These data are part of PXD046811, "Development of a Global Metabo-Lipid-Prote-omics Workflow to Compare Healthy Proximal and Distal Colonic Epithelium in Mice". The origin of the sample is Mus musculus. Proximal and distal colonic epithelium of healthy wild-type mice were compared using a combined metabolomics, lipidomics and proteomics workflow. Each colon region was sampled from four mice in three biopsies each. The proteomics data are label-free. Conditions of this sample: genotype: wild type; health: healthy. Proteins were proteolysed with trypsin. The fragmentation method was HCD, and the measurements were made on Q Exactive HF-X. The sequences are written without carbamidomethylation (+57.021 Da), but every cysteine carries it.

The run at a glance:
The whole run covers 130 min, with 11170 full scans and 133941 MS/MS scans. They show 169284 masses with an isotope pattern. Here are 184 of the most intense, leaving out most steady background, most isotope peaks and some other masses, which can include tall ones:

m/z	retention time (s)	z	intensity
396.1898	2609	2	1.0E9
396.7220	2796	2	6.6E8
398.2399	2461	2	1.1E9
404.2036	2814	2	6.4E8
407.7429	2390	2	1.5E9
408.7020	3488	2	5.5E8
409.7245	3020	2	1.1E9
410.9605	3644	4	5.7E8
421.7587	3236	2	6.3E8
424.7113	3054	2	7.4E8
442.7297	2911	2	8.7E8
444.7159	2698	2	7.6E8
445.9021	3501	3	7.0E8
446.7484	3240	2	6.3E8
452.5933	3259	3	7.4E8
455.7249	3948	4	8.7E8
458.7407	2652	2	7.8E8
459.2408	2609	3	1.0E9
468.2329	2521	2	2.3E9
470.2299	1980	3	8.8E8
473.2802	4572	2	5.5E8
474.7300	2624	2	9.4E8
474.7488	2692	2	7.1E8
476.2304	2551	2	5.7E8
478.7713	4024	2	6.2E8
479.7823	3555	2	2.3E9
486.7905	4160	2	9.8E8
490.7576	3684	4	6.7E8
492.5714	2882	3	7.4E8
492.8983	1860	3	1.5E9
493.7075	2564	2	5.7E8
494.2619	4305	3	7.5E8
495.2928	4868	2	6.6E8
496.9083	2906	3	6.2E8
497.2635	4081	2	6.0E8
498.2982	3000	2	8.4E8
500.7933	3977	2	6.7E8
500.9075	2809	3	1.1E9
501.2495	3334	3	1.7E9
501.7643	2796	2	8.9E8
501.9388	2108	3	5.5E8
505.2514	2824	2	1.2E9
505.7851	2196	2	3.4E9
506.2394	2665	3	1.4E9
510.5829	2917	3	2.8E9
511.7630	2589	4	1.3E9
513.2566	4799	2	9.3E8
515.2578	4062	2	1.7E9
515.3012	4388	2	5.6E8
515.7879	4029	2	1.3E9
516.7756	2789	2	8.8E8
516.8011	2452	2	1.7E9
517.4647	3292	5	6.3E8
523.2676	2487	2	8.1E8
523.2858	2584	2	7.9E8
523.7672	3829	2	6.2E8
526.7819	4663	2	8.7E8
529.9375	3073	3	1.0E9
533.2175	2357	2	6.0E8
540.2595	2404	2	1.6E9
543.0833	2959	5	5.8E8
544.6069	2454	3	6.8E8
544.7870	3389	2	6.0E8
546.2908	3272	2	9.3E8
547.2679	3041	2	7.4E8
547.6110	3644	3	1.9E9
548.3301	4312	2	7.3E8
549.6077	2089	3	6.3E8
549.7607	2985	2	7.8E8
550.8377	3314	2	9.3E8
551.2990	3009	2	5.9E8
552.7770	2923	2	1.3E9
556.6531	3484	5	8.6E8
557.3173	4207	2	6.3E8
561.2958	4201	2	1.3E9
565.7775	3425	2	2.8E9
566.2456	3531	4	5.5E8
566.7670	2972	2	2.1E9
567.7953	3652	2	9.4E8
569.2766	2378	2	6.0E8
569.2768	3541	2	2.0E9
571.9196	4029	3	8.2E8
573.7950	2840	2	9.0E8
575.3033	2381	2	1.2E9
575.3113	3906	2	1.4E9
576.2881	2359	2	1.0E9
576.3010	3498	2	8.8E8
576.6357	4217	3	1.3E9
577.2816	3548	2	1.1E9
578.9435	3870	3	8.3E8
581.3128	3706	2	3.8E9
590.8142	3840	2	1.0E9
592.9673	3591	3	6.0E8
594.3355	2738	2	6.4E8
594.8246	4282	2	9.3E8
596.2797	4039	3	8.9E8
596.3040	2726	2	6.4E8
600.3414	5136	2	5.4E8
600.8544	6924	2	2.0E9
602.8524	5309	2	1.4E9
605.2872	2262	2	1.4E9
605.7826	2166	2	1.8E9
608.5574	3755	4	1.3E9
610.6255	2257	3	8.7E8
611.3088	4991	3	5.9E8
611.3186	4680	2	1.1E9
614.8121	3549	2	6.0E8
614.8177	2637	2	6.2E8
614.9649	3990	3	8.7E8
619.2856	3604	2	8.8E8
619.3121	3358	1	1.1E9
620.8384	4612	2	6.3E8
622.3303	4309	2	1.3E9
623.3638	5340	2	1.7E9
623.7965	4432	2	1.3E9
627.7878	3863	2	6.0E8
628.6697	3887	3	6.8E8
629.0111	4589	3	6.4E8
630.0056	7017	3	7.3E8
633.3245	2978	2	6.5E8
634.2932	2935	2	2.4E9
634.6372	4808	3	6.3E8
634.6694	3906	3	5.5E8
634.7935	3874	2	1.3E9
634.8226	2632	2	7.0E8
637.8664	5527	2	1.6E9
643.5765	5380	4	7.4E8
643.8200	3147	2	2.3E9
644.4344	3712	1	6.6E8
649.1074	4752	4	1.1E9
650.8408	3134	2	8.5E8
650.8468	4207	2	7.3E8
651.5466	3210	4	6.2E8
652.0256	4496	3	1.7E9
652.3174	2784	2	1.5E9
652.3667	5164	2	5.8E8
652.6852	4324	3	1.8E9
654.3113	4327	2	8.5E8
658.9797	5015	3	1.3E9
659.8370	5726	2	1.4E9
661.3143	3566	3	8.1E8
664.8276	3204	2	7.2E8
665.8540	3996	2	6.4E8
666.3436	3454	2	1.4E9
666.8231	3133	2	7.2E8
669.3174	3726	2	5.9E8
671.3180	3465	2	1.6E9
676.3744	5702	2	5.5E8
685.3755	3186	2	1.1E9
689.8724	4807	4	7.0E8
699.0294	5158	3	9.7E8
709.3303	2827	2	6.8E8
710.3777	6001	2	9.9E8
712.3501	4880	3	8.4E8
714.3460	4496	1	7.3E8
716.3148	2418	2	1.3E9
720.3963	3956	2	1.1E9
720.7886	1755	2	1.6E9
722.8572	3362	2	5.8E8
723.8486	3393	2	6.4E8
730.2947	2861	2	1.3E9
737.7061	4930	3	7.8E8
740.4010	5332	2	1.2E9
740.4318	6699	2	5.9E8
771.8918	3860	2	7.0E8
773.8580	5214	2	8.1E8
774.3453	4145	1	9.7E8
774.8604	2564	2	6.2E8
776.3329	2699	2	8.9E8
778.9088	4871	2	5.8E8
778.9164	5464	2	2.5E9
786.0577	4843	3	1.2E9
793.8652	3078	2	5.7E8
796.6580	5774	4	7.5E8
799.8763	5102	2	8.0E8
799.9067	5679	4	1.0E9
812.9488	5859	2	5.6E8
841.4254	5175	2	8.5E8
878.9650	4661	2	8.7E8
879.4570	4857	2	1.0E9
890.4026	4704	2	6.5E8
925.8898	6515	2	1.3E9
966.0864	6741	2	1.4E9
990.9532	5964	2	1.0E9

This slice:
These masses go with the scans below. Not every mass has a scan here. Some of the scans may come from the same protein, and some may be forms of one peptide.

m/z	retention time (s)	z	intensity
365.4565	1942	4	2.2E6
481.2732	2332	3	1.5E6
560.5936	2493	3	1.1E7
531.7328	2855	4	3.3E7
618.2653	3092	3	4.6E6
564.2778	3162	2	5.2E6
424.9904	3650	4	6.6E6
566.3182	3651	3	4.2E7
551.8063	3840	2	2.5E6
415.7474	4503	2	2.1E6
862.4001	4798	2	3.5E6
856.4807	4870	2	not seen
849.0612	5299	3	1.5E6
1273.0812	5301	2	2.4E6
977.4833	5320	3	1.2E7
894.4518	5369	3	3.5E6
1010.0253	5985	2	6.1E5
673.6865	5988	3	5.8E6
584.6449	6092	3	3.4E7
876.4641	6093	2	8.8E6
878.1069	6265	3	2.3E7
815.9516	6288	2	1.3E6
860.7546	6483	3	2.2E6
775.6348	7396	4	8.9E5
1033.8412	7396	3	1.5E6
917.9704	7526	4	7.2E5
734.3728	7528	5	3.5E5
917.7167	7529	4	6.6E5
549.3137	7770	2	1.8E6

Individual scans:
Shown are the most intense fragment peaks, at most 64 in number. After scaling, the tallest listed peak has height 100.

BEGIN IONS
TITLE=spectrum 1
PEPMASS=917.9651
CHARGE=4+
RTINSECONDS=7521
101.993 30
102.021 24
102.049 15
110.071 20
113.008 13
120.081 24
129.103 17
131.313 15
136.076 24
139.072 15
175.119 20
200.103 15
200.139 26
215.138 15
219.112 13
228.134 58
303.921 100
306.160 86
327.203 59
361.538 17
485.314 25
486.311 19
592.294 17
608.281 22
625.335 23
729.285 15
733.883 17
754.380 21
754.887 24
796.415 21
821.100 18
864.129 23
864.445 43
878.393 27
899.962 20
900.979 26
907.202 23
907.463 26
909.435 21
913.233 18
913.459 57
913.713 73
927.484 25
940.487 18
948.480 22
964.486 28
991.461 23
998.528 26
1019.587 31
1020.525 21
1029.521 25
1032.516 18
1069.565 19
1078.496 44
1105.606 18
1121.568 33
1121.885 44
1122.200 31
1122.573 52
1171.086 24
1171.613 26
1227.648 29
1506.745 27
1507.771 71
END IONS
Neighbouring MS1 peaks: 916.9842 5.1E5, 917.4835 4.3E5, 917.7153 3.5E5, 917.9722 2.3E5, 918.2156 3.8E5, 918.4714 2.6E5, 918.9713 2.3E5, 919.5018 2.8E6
Annotation: 306.160 y2 | 913.713 precursor-NH3++++ iso1 | 913.459 precursor-NH3++++ | 1078.496 y9 | 1121.568 b30+++ | 964.486 y16++ | 998.528 b10 | 927.484 b9 | 864.129 b23+++ | 991.461 y8 | 608.281 y10++ | 175.119 y1 | 110.071 imm. H
Best match: VEALRDAATAVEQEKEILLEMIHSIQNSQDMR picked at isotope +1
Estimated probability: 0.50
Not ruled out: VEALRDAATAVEQ[Deamidated]EKEILLEMIHSIQNSQDMR (confidence 0.35)
Either deamidation, or the instrument picked a heavier isotope.

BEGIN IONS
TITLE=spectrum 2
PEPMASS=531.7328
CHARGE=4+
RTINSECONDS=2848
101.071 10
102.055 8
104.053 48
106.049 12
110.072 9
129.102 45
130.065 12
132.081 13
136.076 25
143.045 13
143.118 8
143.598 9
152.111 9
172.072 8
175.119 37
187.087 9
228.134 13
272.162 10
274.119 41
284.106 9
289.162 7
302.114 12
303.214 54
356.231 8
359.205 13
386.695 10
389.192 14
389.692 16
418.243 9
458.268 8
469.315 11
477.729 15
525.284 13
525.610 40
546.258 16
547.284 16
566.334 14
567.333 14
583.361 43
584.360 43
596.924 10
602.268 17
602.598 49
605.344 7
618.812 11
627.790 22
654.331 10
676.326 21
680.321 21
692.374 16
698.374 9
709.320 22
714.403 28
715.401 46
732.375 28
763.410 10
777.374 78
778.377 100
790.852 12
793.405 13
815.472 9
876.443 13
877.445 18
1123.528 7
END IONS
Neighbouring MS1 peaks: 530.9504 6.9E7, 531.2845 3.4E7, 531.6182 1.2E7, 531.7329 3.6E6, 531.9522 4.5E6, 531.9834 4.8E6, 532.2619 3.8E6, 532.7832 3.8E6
Annotation: 274.119 a2 | 175.119 y1 | 136.076 imm. Y | 709.320 y10++ | 627.790 y9++ | 546.258 y8++ | 477.729 y7++ | 790.852 y11++ | 302.114 b2 | 101.071 imm. Q | 110.072 imm. H | 284.106 b2-H2O
Best match: DWQNYYYHHQQDRDR
Estimated probability: 0.99
Not ruled out: none
Probable second peptide in the scan: KGVAINMVTEEDKR (3+), giving 303.214 y2 | 356.231 b4 | 418.243 y3 | 469.315 b5 | 547.284 y4 | 676.326 y5 | 777.374 y6 | 876.443 y7

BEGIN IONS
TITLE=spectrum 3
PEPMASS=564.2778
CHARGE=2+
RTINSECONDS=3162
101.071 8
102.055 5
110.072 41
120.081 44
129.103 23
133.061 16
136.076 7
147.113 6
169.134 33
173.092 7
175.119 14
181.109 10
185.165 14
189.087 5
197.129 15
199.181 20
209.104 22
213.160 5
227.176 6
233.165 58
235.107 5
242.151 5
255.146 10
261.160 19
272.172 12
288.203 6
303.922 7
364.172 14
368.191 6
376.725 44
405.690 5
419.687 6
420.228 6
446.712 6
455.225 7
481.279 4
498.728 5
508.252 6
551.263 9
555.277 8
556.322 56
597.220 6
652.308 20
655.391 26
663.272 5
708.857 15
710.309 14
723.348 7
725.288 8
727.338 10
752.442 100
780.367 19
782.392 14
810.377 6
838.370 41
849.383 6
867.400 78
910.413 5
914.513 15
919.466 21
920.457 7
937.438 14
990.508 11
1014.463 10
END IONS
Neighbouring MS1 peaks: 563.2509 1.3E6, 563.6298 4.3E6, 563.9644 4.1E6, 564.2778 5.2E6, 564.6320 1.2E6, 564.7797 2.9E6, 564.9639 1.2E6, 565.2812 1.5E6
Annotation: 867.400 y9 | 233.165 a2 | 120.081 imm. F | 652.308 y6 | 261.160 b2 | 780.367 y8 | 175.119 y1 | 1014.463 y10 | 551.263 y5 | 555.277 precursor-H2O++ | 723.348 y7 | 849.383 y9-H2O | 498.728 y10-H2O++
Best match: LFSGATMASSR
Estimated probability: 0.99
Not ruled out: none
Probable second peptide in the scan: IQEHSDQVPVGNIPR (3+), giving 242.151 b2 | 272.172 y2 | 508.252 b4 | 556.322 y5 | 655.391 y6 | 710.309 b6 | 752.442 y7 | 838.370 b7 | 937.438 b8

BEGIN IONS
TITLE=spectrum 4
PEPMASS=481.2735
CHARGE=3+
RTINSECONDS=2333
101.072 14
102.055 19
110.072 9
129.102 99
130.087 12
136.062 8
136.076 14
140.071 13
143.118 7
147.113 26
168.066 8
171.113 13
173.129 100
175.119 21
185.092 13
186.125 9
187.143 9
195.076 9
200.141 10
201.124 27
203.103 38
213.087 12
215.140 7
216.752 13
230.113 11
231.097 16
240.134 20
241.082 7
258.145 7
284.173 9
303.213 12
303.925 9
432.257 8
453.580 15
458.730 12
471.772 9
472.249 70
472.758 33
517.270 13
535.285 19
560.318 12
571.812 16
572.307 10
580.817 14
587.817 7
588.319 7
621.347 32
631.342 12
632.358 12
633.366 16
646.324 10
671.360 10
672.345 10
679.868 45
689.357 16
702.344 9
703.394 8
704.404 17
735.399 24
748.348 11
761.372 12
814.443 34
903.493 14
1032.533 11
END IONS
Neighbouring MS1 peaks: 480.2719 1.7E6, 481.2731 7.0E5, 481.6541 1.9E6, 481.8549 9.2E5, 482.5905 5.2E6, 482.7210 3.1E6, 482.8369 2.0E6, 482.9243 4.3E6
Annotation: 173.129 a2 | 129.102 y1-H2O | 814.443 y7 | 621.347 y11++ | 201.124 b2 | 147.113 y1 | 102.055 imm. E | 571.812 y10++ | 101.072 imm. Q | 130.087 y1-NH3 | 471.772 y8++ | 258.145 y2-NH3
Best match: SIVAEKPSNQLQK
Estimated probability: 0.90
Not ruled out: none

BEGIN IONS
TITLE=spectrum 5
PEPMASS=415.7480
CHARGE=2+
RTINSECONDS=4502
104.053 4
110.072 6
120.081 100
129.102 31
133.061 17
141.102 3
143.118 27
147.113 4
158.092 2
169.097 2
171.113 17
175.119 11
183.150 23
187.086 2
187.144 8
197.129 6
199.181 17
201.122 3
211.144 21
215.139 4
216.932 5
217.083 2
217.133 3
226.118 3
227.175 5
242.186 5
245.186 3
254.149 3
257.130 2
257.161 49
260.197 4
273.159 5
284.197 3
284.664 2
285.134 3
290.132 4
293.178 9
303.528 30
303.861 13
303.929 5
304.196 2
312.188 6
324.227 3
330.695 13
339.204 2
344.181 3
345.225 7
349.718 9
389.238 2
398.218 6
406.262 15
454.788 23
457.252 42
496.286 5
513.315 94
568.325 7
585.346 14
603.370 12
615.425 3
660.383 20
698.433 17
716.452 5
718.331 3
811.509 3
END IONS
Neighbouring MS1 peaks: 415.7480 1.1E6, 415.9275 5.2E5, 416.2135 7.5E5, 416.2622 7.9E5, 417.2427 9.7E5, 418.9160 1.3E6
Annotation: 120.081 imm. F | 513.315 y5 | 257.161 y5++ | 143.118 a2 | 660.383 y6 | 171.113 b2 | 330.695 y6++ | 175.119 y1 | 345.225 y3 | 496.286 y5-NH3 | 141.102 int(PA-CO) | 226.118 int(PAG) | 169.097 int(PA) | 339.204 int(PAGI) | 158.092 y1-NH3
Best match: GLFPAGIR
Estimated probability: 0.40
Not ruled out: none

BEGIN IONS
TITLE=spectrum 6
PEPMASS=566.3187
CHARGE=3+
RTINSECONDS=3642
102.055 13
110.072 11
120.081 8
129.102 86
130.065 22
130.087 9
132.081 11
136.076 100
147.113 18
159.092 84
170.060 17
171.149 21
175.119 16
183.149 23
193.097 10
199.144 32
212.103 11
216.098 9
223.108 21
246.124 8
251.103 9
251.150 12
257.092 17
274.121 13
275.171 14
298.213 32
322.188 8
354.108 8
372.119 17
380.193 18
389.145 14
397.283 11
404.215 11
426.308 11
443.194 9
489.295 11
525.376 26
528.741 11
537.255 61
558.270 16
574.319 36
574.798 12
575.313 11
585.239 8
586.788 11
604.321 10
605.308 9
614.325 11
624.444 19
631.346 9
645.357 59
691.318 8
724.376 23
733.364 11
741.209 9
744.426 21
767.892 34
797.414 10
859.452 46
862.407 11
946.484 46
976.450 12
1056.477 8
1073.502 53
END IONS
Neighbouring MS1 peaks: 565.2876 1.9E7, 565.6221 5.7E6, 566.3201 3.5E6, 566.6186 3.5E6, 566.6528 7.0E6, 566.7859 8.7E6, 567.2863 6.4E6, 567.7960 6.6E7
Annotation: 159.092 imm. W | 537.255 y8++ | 1073.502 y8 | 298.213 int(VVV) | 525.376 b5 | 624.444 b6 | 175.119 y1 | 102.055 imm. E | 976.450 y7 | 528.741 y8-NH3++ | 397.283 int(VVVV) | 733.364 y5 | 489.295 y3 | 426.308 b4 | 862.407 y6 | 586.788 y9++ | 604.321 y4 | 1056.477 y8-NH3
Best match: KVVVVVPNEEDWKR
Estimated probability: 0.99
Not ruled out: none
Probable second peptide in the scan: WSDVAGLEGAK (2+), giving 147.113 y1 | 274.121 b2 | 275.171 y3 | 389.145 b3 | 404.215 y4 | 574.319 y6 | 645.357 y7 | 744.426 y8 | 859.452 y9 | 946.484 y10

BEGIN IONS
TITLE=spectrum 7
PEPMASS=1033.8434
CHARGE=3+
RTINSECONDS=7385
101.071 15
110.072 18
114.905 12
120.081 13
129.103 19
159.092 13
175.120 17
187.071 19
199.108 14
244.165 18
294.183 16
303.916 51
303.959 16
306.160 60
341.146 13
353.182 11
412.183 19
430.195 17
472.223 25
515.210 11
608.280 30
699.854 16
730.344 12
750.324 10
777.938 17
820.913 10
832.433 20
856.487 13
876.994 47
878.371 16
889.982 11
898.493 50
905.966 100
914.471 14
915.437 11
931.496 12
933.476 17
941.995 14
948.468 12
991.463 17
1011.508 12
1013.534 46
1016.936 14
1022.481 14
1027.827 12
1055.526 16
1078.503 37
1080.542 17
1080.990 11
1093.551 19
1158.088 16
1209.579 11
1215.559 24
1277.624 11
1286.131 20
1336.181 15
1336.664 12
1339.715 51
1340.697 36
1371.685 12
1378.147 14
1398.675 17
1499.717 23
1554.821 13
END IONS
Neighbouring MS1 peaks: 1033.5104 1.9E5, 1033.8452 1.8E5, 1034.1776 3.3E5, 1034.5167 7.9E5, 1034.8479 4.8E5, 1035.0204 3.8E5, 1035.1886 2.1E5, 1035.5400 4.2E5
Annotation: 306.160 y2 | 1078.503 y9 | 608.280 y10++ | 1215.559 y10 | 1286.131 y21++ | 187.071 b2 | 412.183 b5-H2O | 110.072 imm. H | 991.463 y8 | 430.195 b5 | 175.120 y1 | 699.854 b13++ | 878.371 y7 | 101.071 imm. Q | 341.146 b4-H2O | 1027.827 precursor-H2O+++ | 1011.508 b18++ | 730.344 y12++ | 1277.624 y21-NH3++ | 820.913 b15++ | 750.324 y6
Best match: DAATAVEQEKEILLEMIHSIQNSQDMR
Estimated probability: 0.90
Not ruled out: none

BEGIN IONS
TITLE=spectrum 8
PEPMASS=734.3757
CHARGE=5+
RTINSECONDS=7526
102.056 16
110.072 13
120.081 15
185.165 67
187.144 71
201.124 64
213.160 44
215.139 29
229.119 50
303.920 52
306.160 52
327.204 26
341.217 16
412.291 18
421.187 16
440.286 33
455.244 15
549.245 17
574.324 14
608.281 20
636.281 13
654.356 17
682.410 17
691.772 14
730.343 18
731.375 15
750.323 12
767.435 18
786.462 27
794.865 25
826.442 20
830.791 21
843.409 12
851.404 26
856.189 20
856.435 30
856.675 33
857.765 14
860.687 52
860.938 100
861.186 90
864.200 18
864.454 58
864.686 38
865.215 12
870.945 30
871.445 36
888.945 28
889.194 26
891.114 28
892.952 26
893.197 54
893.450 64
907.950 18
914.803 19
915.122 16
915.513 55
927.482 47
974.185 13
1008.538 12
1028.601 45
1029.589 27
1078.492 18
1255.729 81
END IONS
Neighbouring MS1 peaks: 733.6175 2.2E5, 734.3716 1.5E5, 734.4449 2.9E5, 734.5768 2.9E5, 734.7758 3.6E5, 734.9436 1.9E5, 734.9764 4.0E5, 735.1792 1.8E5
Against scan 7, the neutral mass is about 568.33 Da heavier. The peaks in common include that scan's y2, y6, y9, y10++ and y12++.
Annotation: 201.124 a2 | 306.160 y2 | 229.119 b2 | 927.482 b9 | 871.445 b16++ iso1 | 870.945 b16++ | 851.404 y14++ | 794.865 y13++ | 826.442 b8 | 608.281 y10++ | 1078.492 y9 | 730.343 y12++ | 907.950 y15++ | 549.245 y4 | 421.187 y3 | 102.056 imm. E | 455.244 b9-H2O++ | 857.765 y21+++ | 636.281 y5 | 110.072 imm. H | 750.323 y6
Best match: VEALRDAATAVEQEKEILLEMIHSIQNSQDMR
Estimated probability: 0.99
Not ruled out: none
Probable second peptide in the scan: IVGGLIELVDQLAK (2+), giving 213.160 b2 | 327.204 b4 | 440.286 b5 | 574.324 y5 | 682.410 b7 | 915.513 y8 | 1028.601 y9 | 1255.729 y12

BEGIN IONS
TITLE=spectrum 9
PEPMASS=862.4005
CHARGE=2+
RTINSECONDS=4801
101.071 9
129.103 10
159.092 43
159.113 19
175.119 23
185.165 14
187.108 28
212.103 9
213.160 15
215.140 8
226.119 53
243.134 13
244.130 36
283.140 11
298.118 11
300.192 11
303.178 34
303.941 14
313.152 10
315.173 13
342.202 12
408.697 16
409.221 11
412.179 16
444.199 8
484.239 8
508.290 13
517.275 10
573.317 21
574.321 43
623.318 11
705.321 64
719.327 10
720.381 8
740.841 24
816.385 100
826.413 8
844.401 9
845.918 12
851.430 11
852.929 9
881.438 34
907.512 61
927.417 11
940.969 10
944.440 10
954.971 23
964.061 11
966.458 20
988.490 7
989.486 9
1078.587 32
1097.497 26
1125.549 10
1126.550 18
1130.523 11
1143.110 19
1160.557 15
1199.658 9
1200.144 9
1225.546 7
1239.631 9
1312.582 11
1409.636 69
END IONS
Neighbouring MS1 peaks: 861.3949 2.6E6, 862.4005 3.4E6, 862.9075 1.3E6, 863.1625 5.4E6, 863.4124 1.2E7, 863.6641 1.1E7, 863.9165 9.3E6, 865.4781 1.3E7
Annotation: 1409.636 y12 | 705.321 y12++ | 226.119 b3-H2O | 244.130 b3 | 1097.497 y9 | 740.841 y13++ | 175.119 y1 | 966.458 y8 | 508.290 y4 | 1312.582 y11 | 623.318 y5 | 409.221 y3 | 851.430 y7 | 313.152 int(PSQ) | 101.071 imm. Q | 1225.546 y10
Best match: GSVAPSQMDEVDVFSR
Estimated probability: 0.99
Not ruled out: none

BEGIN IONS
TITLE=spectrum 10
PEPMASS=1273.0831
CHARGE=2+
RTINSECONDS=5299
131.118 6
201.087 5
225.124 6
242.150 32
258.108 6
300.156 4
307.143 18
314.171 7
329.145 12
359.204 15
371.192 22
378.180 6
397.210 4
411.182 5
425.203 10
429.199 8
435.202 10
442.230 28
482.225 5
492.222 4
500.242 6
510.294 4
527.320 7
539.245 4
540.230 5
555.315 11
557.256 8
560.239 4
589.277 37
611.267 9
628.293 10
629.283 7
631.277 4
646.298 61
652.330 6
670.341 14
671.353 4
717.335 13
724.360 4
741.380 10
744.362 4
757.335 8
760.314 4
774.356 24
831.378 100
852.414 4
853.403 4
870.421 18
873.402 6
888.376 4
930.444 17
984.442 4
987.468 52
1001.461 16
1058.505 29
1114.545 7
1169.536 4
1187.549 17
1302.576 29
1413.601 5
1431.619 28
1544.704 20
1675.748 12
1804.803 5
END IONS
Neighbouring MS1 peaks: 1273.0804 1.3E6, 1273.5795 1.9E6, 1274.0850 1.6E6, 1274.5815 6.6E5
Annotation: 831.378 y10 | 646.298 y7 | 987.468 y12 | 589.277 y6 | 242.150 b2 | 1058.505 y13 | 1302.576 y15 | 442.230 b4 | 1431.619 y16 | 774.356 y9 | 371.192 b3 | 1544.704 y17 | 307.143 y2 | 870.421 b8 | 930.444 y11 | 1187.549 y14 | 1001.461 b9 | 670.341 b6 | 717.335 y8 | 1675.748 y18 | 329.145 int(QEA) | 555.315 b5 | 435.202 y4 | 425.203 b4-NH3 | 741.380 b7 | 429.199 int(EALD) | 757.335 y9-NH3 | 527.320 a5 | 314.171 int(EAL) | 1114.545 b10 | 378.180 y3 | 225.124 b2-NH3 | 258.108 int(QE) | 652.330 b6-H2O | 201.087 int(EA) | 1413.601 y16-H2O | 852.414 b8-H2O | 300.156 int(ALD) | 492.222 y5 | 984.442 b9-NH3 | 1169.536 y14-H2O
Best match: LQEALDAEMLEDEAGVGGAGPGGACK
Estimated probability: 0.99
Not ruled out: none

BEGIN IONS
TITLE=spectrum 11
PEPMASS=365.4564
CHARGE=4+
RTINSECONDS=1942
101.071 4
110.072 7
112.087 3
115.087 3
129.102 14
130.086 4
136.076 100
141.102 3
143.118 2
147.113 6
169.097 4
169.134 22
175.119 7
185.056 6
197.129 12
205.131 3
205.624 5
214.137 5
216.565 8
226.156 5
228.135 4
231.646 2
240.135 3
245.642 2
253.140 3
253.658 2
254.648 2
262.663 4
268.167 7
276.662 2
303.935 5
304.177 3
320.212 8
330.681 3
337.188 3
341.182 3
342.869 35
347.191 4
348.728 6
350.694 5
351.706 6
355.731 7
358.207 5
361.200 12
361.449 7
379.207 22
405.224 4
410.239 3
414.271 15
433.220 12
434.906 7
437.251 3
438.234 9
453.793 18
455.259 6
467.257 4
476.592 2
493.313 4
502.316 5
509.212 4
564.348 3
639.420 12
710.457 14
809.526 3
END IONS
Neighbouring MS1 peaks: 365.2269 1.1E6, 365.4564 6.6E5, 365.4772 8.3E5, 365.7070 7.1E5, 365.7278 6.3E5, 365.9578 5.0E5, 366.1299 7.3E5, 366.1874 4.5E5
Annotation: 129.102 y1-H2O | 710.457 b7 | 639.420 b6 | 361.200 precursor-NH3++++ | 320.212 b6++ | 355.731 b7++ | 361.449 precursor-NH3++++ iso1 | 147.113 y1 | 130.086 y1-NH3 | 253.140 y5++
Best match: KLNGILADEMGLGK
Estimated probability: 0.90
Not ruled out: none

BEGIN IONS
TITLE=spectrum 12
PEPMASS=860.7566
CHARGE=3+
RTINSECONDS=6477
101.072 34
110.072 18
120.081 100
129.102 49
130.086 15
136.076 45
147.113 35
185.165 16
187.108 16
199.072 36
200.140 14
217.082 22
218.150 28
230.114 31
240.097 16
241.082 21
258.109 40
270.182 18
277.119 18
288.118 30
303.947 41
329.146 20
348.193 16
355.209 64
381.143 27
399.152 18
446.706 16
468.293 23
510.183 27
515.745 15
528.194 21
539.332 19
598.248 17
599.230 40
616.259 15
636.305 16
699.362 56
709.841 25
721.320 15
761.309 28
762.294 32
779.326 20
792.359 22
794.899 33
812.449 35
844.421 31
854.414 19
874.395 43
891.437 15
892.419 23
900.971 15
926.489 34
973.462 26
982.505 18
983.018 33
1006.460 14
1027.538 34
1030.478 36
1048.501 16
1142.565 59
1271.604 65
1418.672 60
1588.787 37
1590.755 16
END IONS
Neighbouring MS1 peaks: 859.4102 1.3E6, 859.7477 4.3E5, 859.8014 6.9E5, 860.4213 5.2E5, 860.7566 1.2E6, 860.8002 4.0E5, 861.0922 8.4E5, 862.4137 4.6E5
Annotation: 120.081 imm. F | 136.076 imm. Y | 854.414 precursor-H2O+++
Best match: RMFGGSGTSSRPSSNRSYVTTSTR picked at isotope +1
Estimated probability: 0.35
Not ruled out: none

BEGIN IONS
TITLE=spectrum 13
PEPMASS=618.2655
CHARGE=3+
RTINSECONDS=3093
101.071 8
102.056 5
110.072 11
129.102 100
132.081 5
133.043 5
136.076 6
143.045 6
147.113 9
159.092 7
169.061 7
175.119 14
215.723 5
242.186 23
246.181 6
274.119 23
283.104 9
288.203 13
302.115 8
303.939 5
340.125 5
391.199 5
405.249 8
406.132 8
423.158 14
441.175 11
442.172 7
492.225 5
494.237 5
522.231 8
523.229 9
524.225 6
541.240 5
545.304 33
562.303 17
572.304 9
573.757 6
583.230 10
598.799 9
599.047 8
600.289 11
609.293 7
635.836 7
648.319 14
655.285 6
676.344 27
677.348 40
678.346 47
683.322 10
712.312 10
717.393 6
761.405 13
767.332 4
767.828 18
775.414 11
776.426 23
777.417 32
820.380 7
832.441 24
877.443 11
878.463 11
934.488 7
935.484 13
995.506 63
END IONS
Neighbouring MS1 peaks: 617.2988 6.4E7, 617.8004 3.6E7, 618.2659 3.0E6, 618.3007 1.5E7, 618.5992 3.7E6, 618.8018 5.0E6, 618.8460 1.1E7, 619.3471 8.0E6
Compared with scan 2, this peptide measures about 271.13 Da lighter. The peaks in common include that scan's b2 and y1. Moved by the same mass, divided by the ion's charge: scan 2's y9++ to 492.225 (y7++ here), y10++ to 573.757 (y8++ here), y11++ to 655.285 (y9++ here).
Annotation: 274.119 a2 | 767.828 y11-NH3++ | 175.119 y1 | 110.072 imm. H | 712.312 y10++ | 683.322 y5 | 302.115 b2 | 101.071 imm. Q | 159.092 imm. W | 820.380 y6 | 655.285 y9++ | 136.076 imm. Y | 573.757 y8++ | 492.225 y7++ | 767.332 y11-H2O++
Best match: DWQNYYYHHQQDR
Estimated probability: 0.99
Not ruled out: none

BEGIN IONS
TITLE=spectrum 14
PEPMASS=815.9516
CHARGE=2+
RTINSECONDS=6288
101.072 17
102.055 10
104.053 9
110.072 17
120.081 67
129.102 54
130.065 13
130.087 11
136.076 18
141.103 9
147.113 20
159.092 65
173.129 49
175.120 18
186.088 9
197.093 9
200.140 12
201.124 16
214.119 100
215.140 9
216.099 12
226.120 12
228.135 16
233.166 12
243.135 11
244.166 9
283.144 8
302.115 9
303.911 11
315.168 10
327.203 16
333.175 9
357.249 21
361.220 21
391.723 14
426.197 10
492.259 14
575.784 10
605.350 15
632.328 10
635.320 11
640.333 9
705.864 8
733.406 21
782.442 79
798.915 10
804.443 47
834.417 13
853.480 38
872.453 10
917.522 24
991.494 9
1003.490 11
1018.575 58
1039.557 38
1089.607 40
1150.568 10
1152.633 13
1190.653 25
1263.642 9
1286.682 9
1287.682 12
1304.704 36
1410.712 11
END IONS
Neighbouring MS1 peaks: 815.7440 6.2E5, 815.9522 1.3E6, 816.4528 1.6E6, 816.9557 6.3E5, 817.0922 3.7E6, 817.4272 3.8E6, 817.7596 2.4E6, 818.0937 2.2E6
Annotation: 214.119 b2 | 1018.575 y9 | 804.443 y7 | 1089.607 y10 | 1304.704 y12 | 1190.653 y11 | 917.522 y8 | 733.406 y6 | 361.220 y3 | 175.120 y1 | 101.072 imm. Q | 327.203 b3 | 605.350 y5 | 492.259 y4 | 1287.682 y12-NH3 | 197.093 b2-NH3 | 104.053 imm. M | 1286.682 y12-H2O
Best match: VNINTATLAQLMSVR
Estimated probability: 0.99
Not ruled out: none

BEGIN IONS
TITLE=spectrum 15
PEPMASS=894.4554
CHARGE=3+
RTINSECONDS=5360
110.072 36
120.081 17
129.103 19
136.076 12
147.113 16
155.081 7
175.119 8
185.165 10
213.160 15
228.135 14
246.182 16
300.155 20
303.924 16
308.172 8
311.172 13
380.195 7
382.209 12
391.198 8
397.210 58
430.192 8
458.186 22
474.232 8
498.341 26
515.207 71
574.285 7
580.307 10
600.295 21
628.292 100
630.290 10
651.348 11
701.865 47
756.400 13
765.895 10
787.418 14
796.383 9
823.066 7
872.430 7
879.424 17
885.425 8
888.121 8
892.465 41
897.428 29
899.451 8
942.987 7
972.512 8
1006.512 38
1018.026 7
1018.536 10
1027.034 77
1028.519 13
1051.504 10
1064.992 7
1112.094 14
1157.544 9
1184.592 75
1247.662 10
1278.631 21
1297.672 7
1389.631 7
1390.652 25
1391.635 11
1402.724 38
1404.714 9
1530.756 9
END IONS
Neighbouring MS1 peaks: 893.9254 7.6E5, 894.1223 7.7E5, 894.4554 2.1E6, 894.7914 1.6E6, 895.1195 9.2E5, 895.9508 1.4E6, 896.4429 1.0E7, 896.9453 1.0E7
Annotation: no ion series assigned
Best match: no confident match

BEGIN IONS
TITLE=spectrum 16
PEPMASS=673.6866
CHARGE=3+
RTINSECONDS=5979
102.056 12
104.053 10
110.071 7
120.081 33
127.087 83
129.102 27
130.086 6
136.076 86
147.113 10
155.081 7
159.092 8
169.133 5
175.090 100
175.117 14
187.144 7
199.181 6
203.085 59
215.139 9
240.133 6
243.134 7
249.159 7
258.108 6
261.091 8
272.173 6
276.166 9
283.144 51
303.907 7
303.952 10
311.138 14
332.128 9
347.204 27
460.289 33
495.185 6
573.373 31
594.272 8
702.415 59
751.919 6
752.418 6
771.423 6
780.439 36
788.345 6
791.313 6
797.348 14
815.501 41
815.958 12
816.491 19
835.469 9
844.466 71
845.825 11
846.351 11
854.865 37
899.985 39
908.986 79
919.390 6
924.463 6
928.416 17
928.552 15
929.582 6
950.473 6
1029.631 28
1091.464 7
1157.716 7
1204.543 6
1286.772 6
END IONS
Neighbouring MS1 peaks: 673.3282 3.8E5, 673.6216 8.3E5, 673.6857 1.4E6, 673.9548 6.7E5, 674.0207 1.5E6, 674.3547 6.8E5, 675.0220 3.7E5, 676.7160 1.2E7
Annotation: 175.090 a2 | 908.986 y17++ | 844.466 y16++ | 203.085 b2 | 702.415 y6 | 815.501 y7 | 899.985 y17-H2O++ | 780.439 y14++ | 460.289 y4 | 573.373 y5 | 1029.631 y9 | 347.204 y3 | 175.117 y1 | 815.958 y15++ | 102.056 imm. E | 104.053 imm. M | 276.166 y2 | 835.469 y16-H2O++ | 332.128 b3 | 215.139 int(TL) | 261.091 int(ME) | 594.272 b12-NH3++ | 243.134 int(IE) | 187.144 int(TL-CO) | 1157.716 y10 | 1091.464 b11 | 1204.543 b12 | 771.423 y14-H2O++ | 1286.772 y11 | 752.418 y13++ iso1 | 258.108 int(EGA) | 751.919 y13++
Best match: AMEGAGTDEKTLIEILATR
Estimated probability: 0.99
Not ruled out: none

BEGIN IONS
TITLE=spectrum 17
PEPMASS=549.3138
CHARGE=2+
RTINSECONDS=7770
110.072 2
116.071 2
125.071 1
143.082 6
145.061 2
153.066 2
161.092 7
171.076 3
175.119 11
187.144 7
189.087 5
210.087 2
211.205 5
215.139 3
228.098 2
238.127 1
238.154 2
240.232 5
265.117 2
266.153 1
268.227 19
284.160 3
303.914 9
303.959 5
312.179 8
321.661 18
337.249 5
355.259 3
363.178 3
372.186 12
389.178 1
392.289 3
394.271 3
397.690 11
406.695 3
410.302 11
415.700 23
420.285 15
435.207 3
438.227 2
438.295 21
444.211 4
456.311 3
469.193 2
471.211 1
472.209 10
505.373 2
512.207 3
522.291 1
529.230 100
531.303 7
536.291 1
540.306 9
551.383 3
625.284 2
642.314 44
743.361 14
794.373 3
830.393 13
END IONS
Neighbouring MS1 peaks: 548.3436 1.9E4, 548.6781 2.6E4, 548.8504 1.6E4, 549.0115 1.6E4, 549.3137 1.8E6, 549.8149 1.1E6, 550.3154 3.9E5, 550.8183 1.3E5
Annotation: 529.230 y4 | 642.314 y5 | 415.700 y7++ | 438.295 b3-H2O | 268.227 b1 | 321.661 y5++ | 743.361 y6 | 830.393 y7 | 372.186 y6++ | 175.119 y1 | 472.209 y3 | 540.306 precursor-H2O++ | 312.179 y2 | 187.144 int(TL-CO) | 161.092 int(ST-CO) | 337.249 b2-H2O | 189.087 int(ST) | 240.232 a1 | 363.178 y6-H2O++ | 355.259 b2 | 171.076 int(ST-H2O) | 551.383 b4-H2O | 456.311 b3 | 215.139 int(TL) | 406.695 y7-H2O++ | 512.207 y4-NH3 | 265.117 y4++ | 110.072 imm. H | 625.284 y5-NH3
Best match: [Myristoyl]-GSTLGCHR
Estimated probability: 0.90
Not ruled out: none

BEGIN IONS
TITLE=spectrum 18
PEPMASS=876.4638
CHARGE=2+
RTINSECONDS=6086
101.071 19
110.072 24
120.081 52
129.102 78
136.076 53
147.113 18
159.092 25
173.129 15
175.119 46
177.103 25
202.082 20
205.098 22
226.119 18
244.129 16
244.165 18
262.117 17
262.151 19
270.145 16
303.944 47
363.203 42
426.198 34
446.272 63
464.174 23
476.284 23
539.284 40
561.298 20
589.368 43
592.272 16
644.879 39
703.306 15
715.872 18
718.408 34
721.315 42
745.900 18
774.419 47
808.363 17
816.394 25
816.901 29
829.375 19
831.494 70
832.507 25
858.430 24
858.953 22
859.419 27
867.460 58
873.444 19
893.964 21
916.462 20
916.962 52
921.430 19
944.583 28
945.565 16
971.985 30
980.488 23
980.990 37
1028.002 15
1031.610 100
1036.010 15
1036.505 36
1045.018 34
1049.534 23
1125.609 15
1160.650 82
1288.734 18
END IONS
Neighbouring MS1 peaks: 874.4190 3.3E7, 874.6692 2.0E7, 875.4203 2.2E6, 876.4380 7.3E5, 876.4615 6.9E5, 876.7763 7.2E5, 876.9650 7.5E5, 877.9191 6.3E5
Annotation: 1031.610 y9 | 1160.650 y10 | 831.494 y7 | 867.460 precursor-H2O++ | 120.081 imm. F | 774.419 y14++ | 175.119 y1 | 589.368 y5 | 721.315 b7 | 363.203 y3 | 644.879 y11++ | 718.408 y6 | 944.583 y8 | 177.103 a2 | 476.284 y4 | 464.174 b5 | 205.098 b2 | 262.151 y2 | 921.430 b9 | 1288.734 y11 | 745.900 b14++ | 262.117 b3 | 244.129 int(DK) | 592.272 b6 | 703.306 b7-H2O
Best match: GFGSDKESILELITSR
Estimated probability: 0.99
Not ruled out: none

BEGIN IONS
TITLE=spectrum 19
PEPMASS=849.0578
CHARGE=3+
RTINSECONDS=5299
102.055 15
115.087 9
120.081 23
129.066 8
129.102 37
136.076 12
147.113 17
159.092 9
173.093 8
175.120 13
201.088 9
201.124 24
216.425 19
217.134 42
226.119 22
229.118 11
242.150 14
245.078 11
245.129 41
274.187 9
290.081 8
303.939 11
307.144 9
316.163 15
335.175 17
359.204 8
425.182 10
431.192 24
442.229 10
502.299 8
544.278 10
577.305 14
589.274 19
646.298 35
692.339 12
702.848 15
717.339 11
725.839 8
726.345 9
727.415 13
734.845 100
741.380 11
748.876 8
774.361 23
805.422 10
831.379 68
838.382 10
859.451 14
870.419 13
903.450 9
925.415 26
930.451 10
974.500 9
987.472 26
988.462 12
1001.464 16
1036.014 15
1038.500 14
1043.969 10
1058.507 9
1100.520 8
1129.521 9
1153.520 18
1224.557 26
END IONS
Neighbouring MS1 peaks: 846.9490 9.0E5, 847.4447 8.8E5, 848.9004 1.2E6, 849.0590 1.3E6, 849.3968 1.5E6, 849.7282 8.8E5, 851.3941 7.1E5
The same neutral mass as scan 10, at another charge and at about the same time. Shared peaks include scan 10's y6, y7, y8, y9, y10, y11, y12 and y13.
Annotation: 831.379 y10 | 129.102 y1-H2O | 646.298 y7 | 987.472 y12 | 774.361 y9 | 226.119 int(AGP) | 589.274 y6 | 147.113 y1 | 1001.464 b9 | 102.055 imm. E | 242.150 b2 | 870.419 b8 | 741.380 b7 | 717.339 y8 | 930.451 y11 | 838.382 y18++ | 442.229 b4 | 1043.969 y22-NH3++ | 1058.507 y13 | 307.144 y2
Best match: LQEALDAEMLEDEAGVGGAGPGGACK
Estimated probability: 0.99
Not ruled out: none

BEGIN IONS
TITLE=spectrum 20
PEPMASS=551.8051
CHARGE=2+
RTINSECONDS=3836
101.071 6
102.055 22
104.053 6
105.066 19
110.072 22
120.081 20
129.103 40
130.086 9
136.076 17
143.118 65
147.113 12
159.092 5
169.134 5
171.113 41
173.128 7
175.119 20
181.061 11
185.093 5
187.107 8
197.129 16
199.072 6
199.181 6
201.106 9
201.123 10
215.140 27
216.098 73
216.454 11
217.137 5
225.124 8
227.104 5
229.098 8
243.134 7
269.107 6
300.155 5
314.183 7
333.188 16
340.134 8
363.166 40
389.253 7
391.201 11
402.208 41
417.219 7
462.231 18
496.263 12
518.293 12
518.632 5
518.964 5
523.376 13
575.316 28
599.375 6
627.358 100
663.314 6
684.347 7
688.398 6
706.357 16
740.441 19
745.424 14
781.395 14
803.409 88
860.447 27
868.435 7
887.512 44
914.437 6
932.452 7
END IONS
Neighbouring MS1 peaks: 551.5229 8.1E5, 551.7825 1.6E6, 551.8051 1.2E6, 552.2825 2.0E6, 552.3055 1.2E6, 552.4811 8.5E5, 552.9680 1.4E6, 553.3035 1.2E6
Annotation: 627.358 y5 | 216.098 b2 | 887.512 y7 | 363.166 b3 | 175.119 y1 | 120.081 imm. F | 740.441 y6 | 314.183 y5++ | 417.219 y3 | 101.071 imm. Q | 199.072 b2-NH3
Best match: SQFLPINQR
Estimated probability: 0.99
Not ruled out: none
Probable second peptide in the scan: GLEPMLEASR (2+), giving 171.113 b2 | 300.155 b3 | 333.188 y3 | 462.231 y4 | 575.316 y5 | 706.357 y6 | 803.409 y7 | 932.452 y8

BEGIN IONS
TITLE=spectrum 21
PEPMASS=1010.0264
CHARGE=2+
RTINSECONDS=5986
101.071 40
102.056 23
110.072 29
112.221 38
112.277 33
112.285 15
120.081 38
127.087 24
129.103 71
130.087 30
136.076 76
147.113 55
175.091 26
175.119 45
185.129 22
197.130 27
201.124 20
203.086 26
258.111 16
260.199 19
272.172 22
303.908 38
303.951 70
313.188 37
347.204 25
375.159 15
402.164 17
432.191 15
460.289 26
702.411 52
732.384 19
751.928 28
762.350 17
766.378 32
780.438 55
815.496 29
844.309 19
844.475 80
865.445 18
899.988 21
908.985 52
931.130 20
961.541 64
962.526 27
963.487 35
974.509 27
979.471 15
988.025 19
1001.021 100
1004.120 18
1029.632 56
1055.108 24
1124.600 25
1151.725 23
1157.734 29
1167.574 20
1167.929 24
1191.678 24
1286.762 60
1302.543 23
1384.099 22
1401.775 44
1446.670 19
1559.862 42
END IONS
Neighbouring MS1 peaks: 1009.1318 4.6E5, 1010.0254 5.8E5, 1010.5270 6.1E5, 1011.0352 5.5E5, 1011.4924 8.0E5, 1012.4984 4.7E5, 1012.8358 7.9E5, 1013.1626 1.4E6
Same neutral mass as scan 16, in a different charge state and at about the same time. The peaks in common include scan 16's y7, y9, y10, y11, y13++, y14++, y16++ and y17++.
Annotation: 1001.021 precursor-H2O++ | 844.475 y16++ | 1286.762 y11 | 1029.632 y9 | 780.438 y14++ | 908.985 y17++ | 702.411 y6 | 175.119 y1 | 1401.775 y12 | 1559.862 y14 | 1157.734 y10 | 815.496 y7 | 751.928 y13++ | 974.509 y18++ | 460.289 y4 | 175.091 a2 | 203.086 b2 | 347.204 y3 | 102.056 imm. E | 185.129 int(LA) | 899.988 y17-H2O++ | 1446.670 b14 | 844.309 b9-H2O | 258.111 int(EGA)
Best match: AMEGAGTDEKTLIEILATR
Estimated probability: 0.99
Not ruled out: none

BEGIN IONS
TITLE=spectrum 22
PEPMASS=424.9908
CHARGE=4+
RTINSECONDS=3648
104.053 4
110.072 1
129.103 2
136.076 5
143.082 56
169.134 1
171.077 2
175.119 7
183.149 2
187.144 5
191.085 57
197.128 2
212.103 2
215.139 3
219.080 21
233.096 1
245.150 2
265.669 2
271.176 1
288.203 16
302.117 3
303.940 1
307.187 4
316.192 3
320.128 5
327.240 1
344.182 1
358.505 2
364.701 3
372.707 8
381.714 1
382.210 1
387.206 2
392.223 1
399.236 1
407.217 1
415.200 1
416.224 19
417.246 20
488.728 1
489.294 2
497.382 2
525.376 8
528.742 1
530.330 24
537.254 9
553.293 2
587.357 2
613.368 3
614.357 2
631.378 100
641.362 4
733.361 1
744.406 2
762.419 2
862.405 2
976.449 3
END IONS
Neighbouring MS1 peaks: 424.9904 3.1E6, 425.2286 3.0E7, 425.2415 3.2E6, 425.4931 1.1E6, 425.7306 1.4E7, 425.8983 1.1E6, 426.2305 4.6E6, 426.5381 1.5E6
Same neutral mass as scan 6, at another charge and at about the same time. The peaks in common include scan 6's b5, y1, y3, y5, y6, y7 and y8++.
Annotation: 537.254 y8++ | 525.376 b5 | 175.119 y1 | 976.449 y7 | 358.505 y8+++ | 862.405 y6 | 245.150 y3++ | 497.382 a5 | 489.294 y3 | 488.728 y7++ | 733.361 y5 | 528.742 y8-NH3++ | 327.240 b3
Best match: KVVVVVPNEEDWKR
Estimated probability: 0.90
Not ruled out: none
Probable second peptide in the scan: SMTLEIR (2+), giving 219.080 b2 | 288.203 y2 | 320.128 b3 | 417.246 y3 | 530.330 y4 | 631.378 y5 | 762.419 y6

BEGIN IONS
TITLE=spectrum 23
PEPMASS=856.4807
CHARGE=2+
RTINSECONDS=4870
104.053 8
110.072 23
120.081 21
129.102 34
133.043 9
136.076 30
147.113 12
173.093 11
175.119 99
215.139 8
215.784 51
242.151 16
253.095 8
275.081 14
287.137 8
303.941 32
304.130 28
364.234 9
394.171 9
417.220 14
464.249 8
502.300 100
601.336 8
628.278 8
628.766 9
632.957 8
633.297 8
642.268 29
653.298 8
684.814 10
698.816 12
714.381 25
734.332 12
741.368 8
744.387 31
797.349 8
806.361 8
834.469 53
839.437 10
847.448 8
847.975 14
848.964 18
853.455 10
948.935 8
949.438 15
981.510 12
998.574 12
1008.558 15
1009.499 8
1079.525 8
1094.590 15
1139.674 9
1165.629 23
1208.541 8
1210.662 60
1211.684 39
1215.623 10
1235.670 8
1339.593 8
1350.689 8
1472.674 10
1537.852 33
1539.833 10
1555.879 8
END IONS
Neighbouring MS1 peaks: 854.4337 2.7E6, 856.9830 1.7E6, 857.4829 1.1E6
Annotation: 502.300 y4 | 175.119 y1 | 1210.662 b11 | 1537.852 b14 | 304.130 b3 | 714.381 y6 | 1165.629 y10-NH3 | 242.151 int(LQ) | 1094.590 y9-NH3 | 847.975 precursor-NH3++ | 417.220 b4 | 981.510 y8-NH3 | 998.574 b9 | 173.093 b2 | 853.455 y7-NH3 | 287.137 y2-NH3 | 601.336 b6 | 104.053 imm. M
Best match: TAMLLALQRPDVVER
Estimated probability: 0.99
Not ruled out: none

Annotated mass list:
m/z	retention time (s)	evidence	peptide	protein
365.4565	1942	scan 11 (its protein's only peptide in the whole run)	KLNGILADEMGLGK	Srcap (rests on one peptide)
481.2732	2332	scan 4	SIVAEKPSNQLQK	Eepd1
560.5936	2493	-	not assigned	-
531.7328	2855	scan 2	DWQNYYYHHQQDRDR	Hnrnpul2
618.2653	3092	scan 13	DWQNYYYHHQQDR	Hnrnpul2
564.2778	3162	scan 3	LFSGATMASSR	Slc25a10
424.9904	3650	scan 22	KVVVVVPNEEDWKR	Hnrnpul2
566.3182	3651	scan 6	KVVVVVPNEEDWKR	Hnrnpul2
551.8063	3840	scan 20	SQFLPINQR	Aak1
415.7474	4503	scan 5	GLFPAGIR (only a guess)	Slc25a10, if the peptide is right
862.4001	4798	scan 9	GSVAPSQMDEVDVFSR	Aak1
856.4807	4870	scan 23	TAMLLALQRPDVVER	Abhd11
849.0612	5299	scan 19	LQEALDAEMLEDEAGVGGAGPGGACK	Hnrnpul2
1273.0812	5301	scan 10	LQEALDAEMLEDEAGVGGAGPGGACK	Hnrnpul2
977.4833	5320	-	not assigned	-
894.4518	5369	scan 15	not assigned	-
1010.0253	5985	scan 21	AMEGAGTDEKTLIEILATR	Anxa6
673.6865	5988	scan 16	AMEGAGTDEKTLIEILATR	Anxa6
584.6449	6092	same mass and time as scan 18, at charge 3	GFGSDKESILELITSR	Anxa6
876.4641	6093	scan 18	GFGSDKESILELITSR	Anxa6
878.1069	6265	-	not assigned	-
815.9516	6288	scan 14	VNINTATLAQLMSVR	Eepd1
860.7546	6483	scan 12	RMFGGSGTSSRPSSNRSYVTTSTR picked at isotope +1 (only a guess)	-
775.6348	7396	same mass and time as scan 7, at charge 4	DAATAVEQEKEILLEMIHSIQNSQDMR	Bag2
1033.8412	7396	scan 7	DAATAVEQEKEILLEMIHSIQNSQDMR	Bag2
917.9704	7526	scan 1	VEALRDAATAVEQEKEILLEMIHSIQNSQDMR picked at isotope +1 (uncertain)	Bag2
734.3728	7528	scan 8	VEALRDAATAVEQEKEILLEMIHSIQNSQDMR	Bag2
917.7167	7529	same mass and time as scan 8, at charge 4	VEALRDAATAVEQEKEILLEMIHSIQNSQDMR	Bag2
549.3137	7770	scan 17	[Myristoyl]-GSTLGCHR	Eepd1

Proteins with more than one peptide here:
- Scans 1, 7 and 8: 2 peptides of BAG family molecular chaperone regulator 2 (Bag2, Q91YN9). These scans cover residues 39-70 of its 210 residues.
- Scans 2, 6, 10, 13, 19 and 22: 4 peptides of Heterogeneous nuclear ribonucleoprotein U-like protein 2 (Hnrnpul2, Q00PI9). These scans cover residues 33-58, 556-569 and 719-733 of its 745 residues.
- Scans 4, 14 and 17: 3 peptides of Endonuclease/exonuclease/phosphatase family domain-containing protein 1 (Eepd1, Q3TGW2). These scans cover residues 2-9, 137-151 and 335-347 of its 569 residues.
- Scans 9 and 20: 2 peptides of AP2 associated kinase 1 (Aak1, A0A571BEI2). These scans cover residues 261-269 and 307-322 of its 510 residues.
- Scans 16, 18 and 21: 2 peptides of Annexin A6 (Anxa6, P14824). These scans cover residues 35-50 and 447-465 of its 673 residues.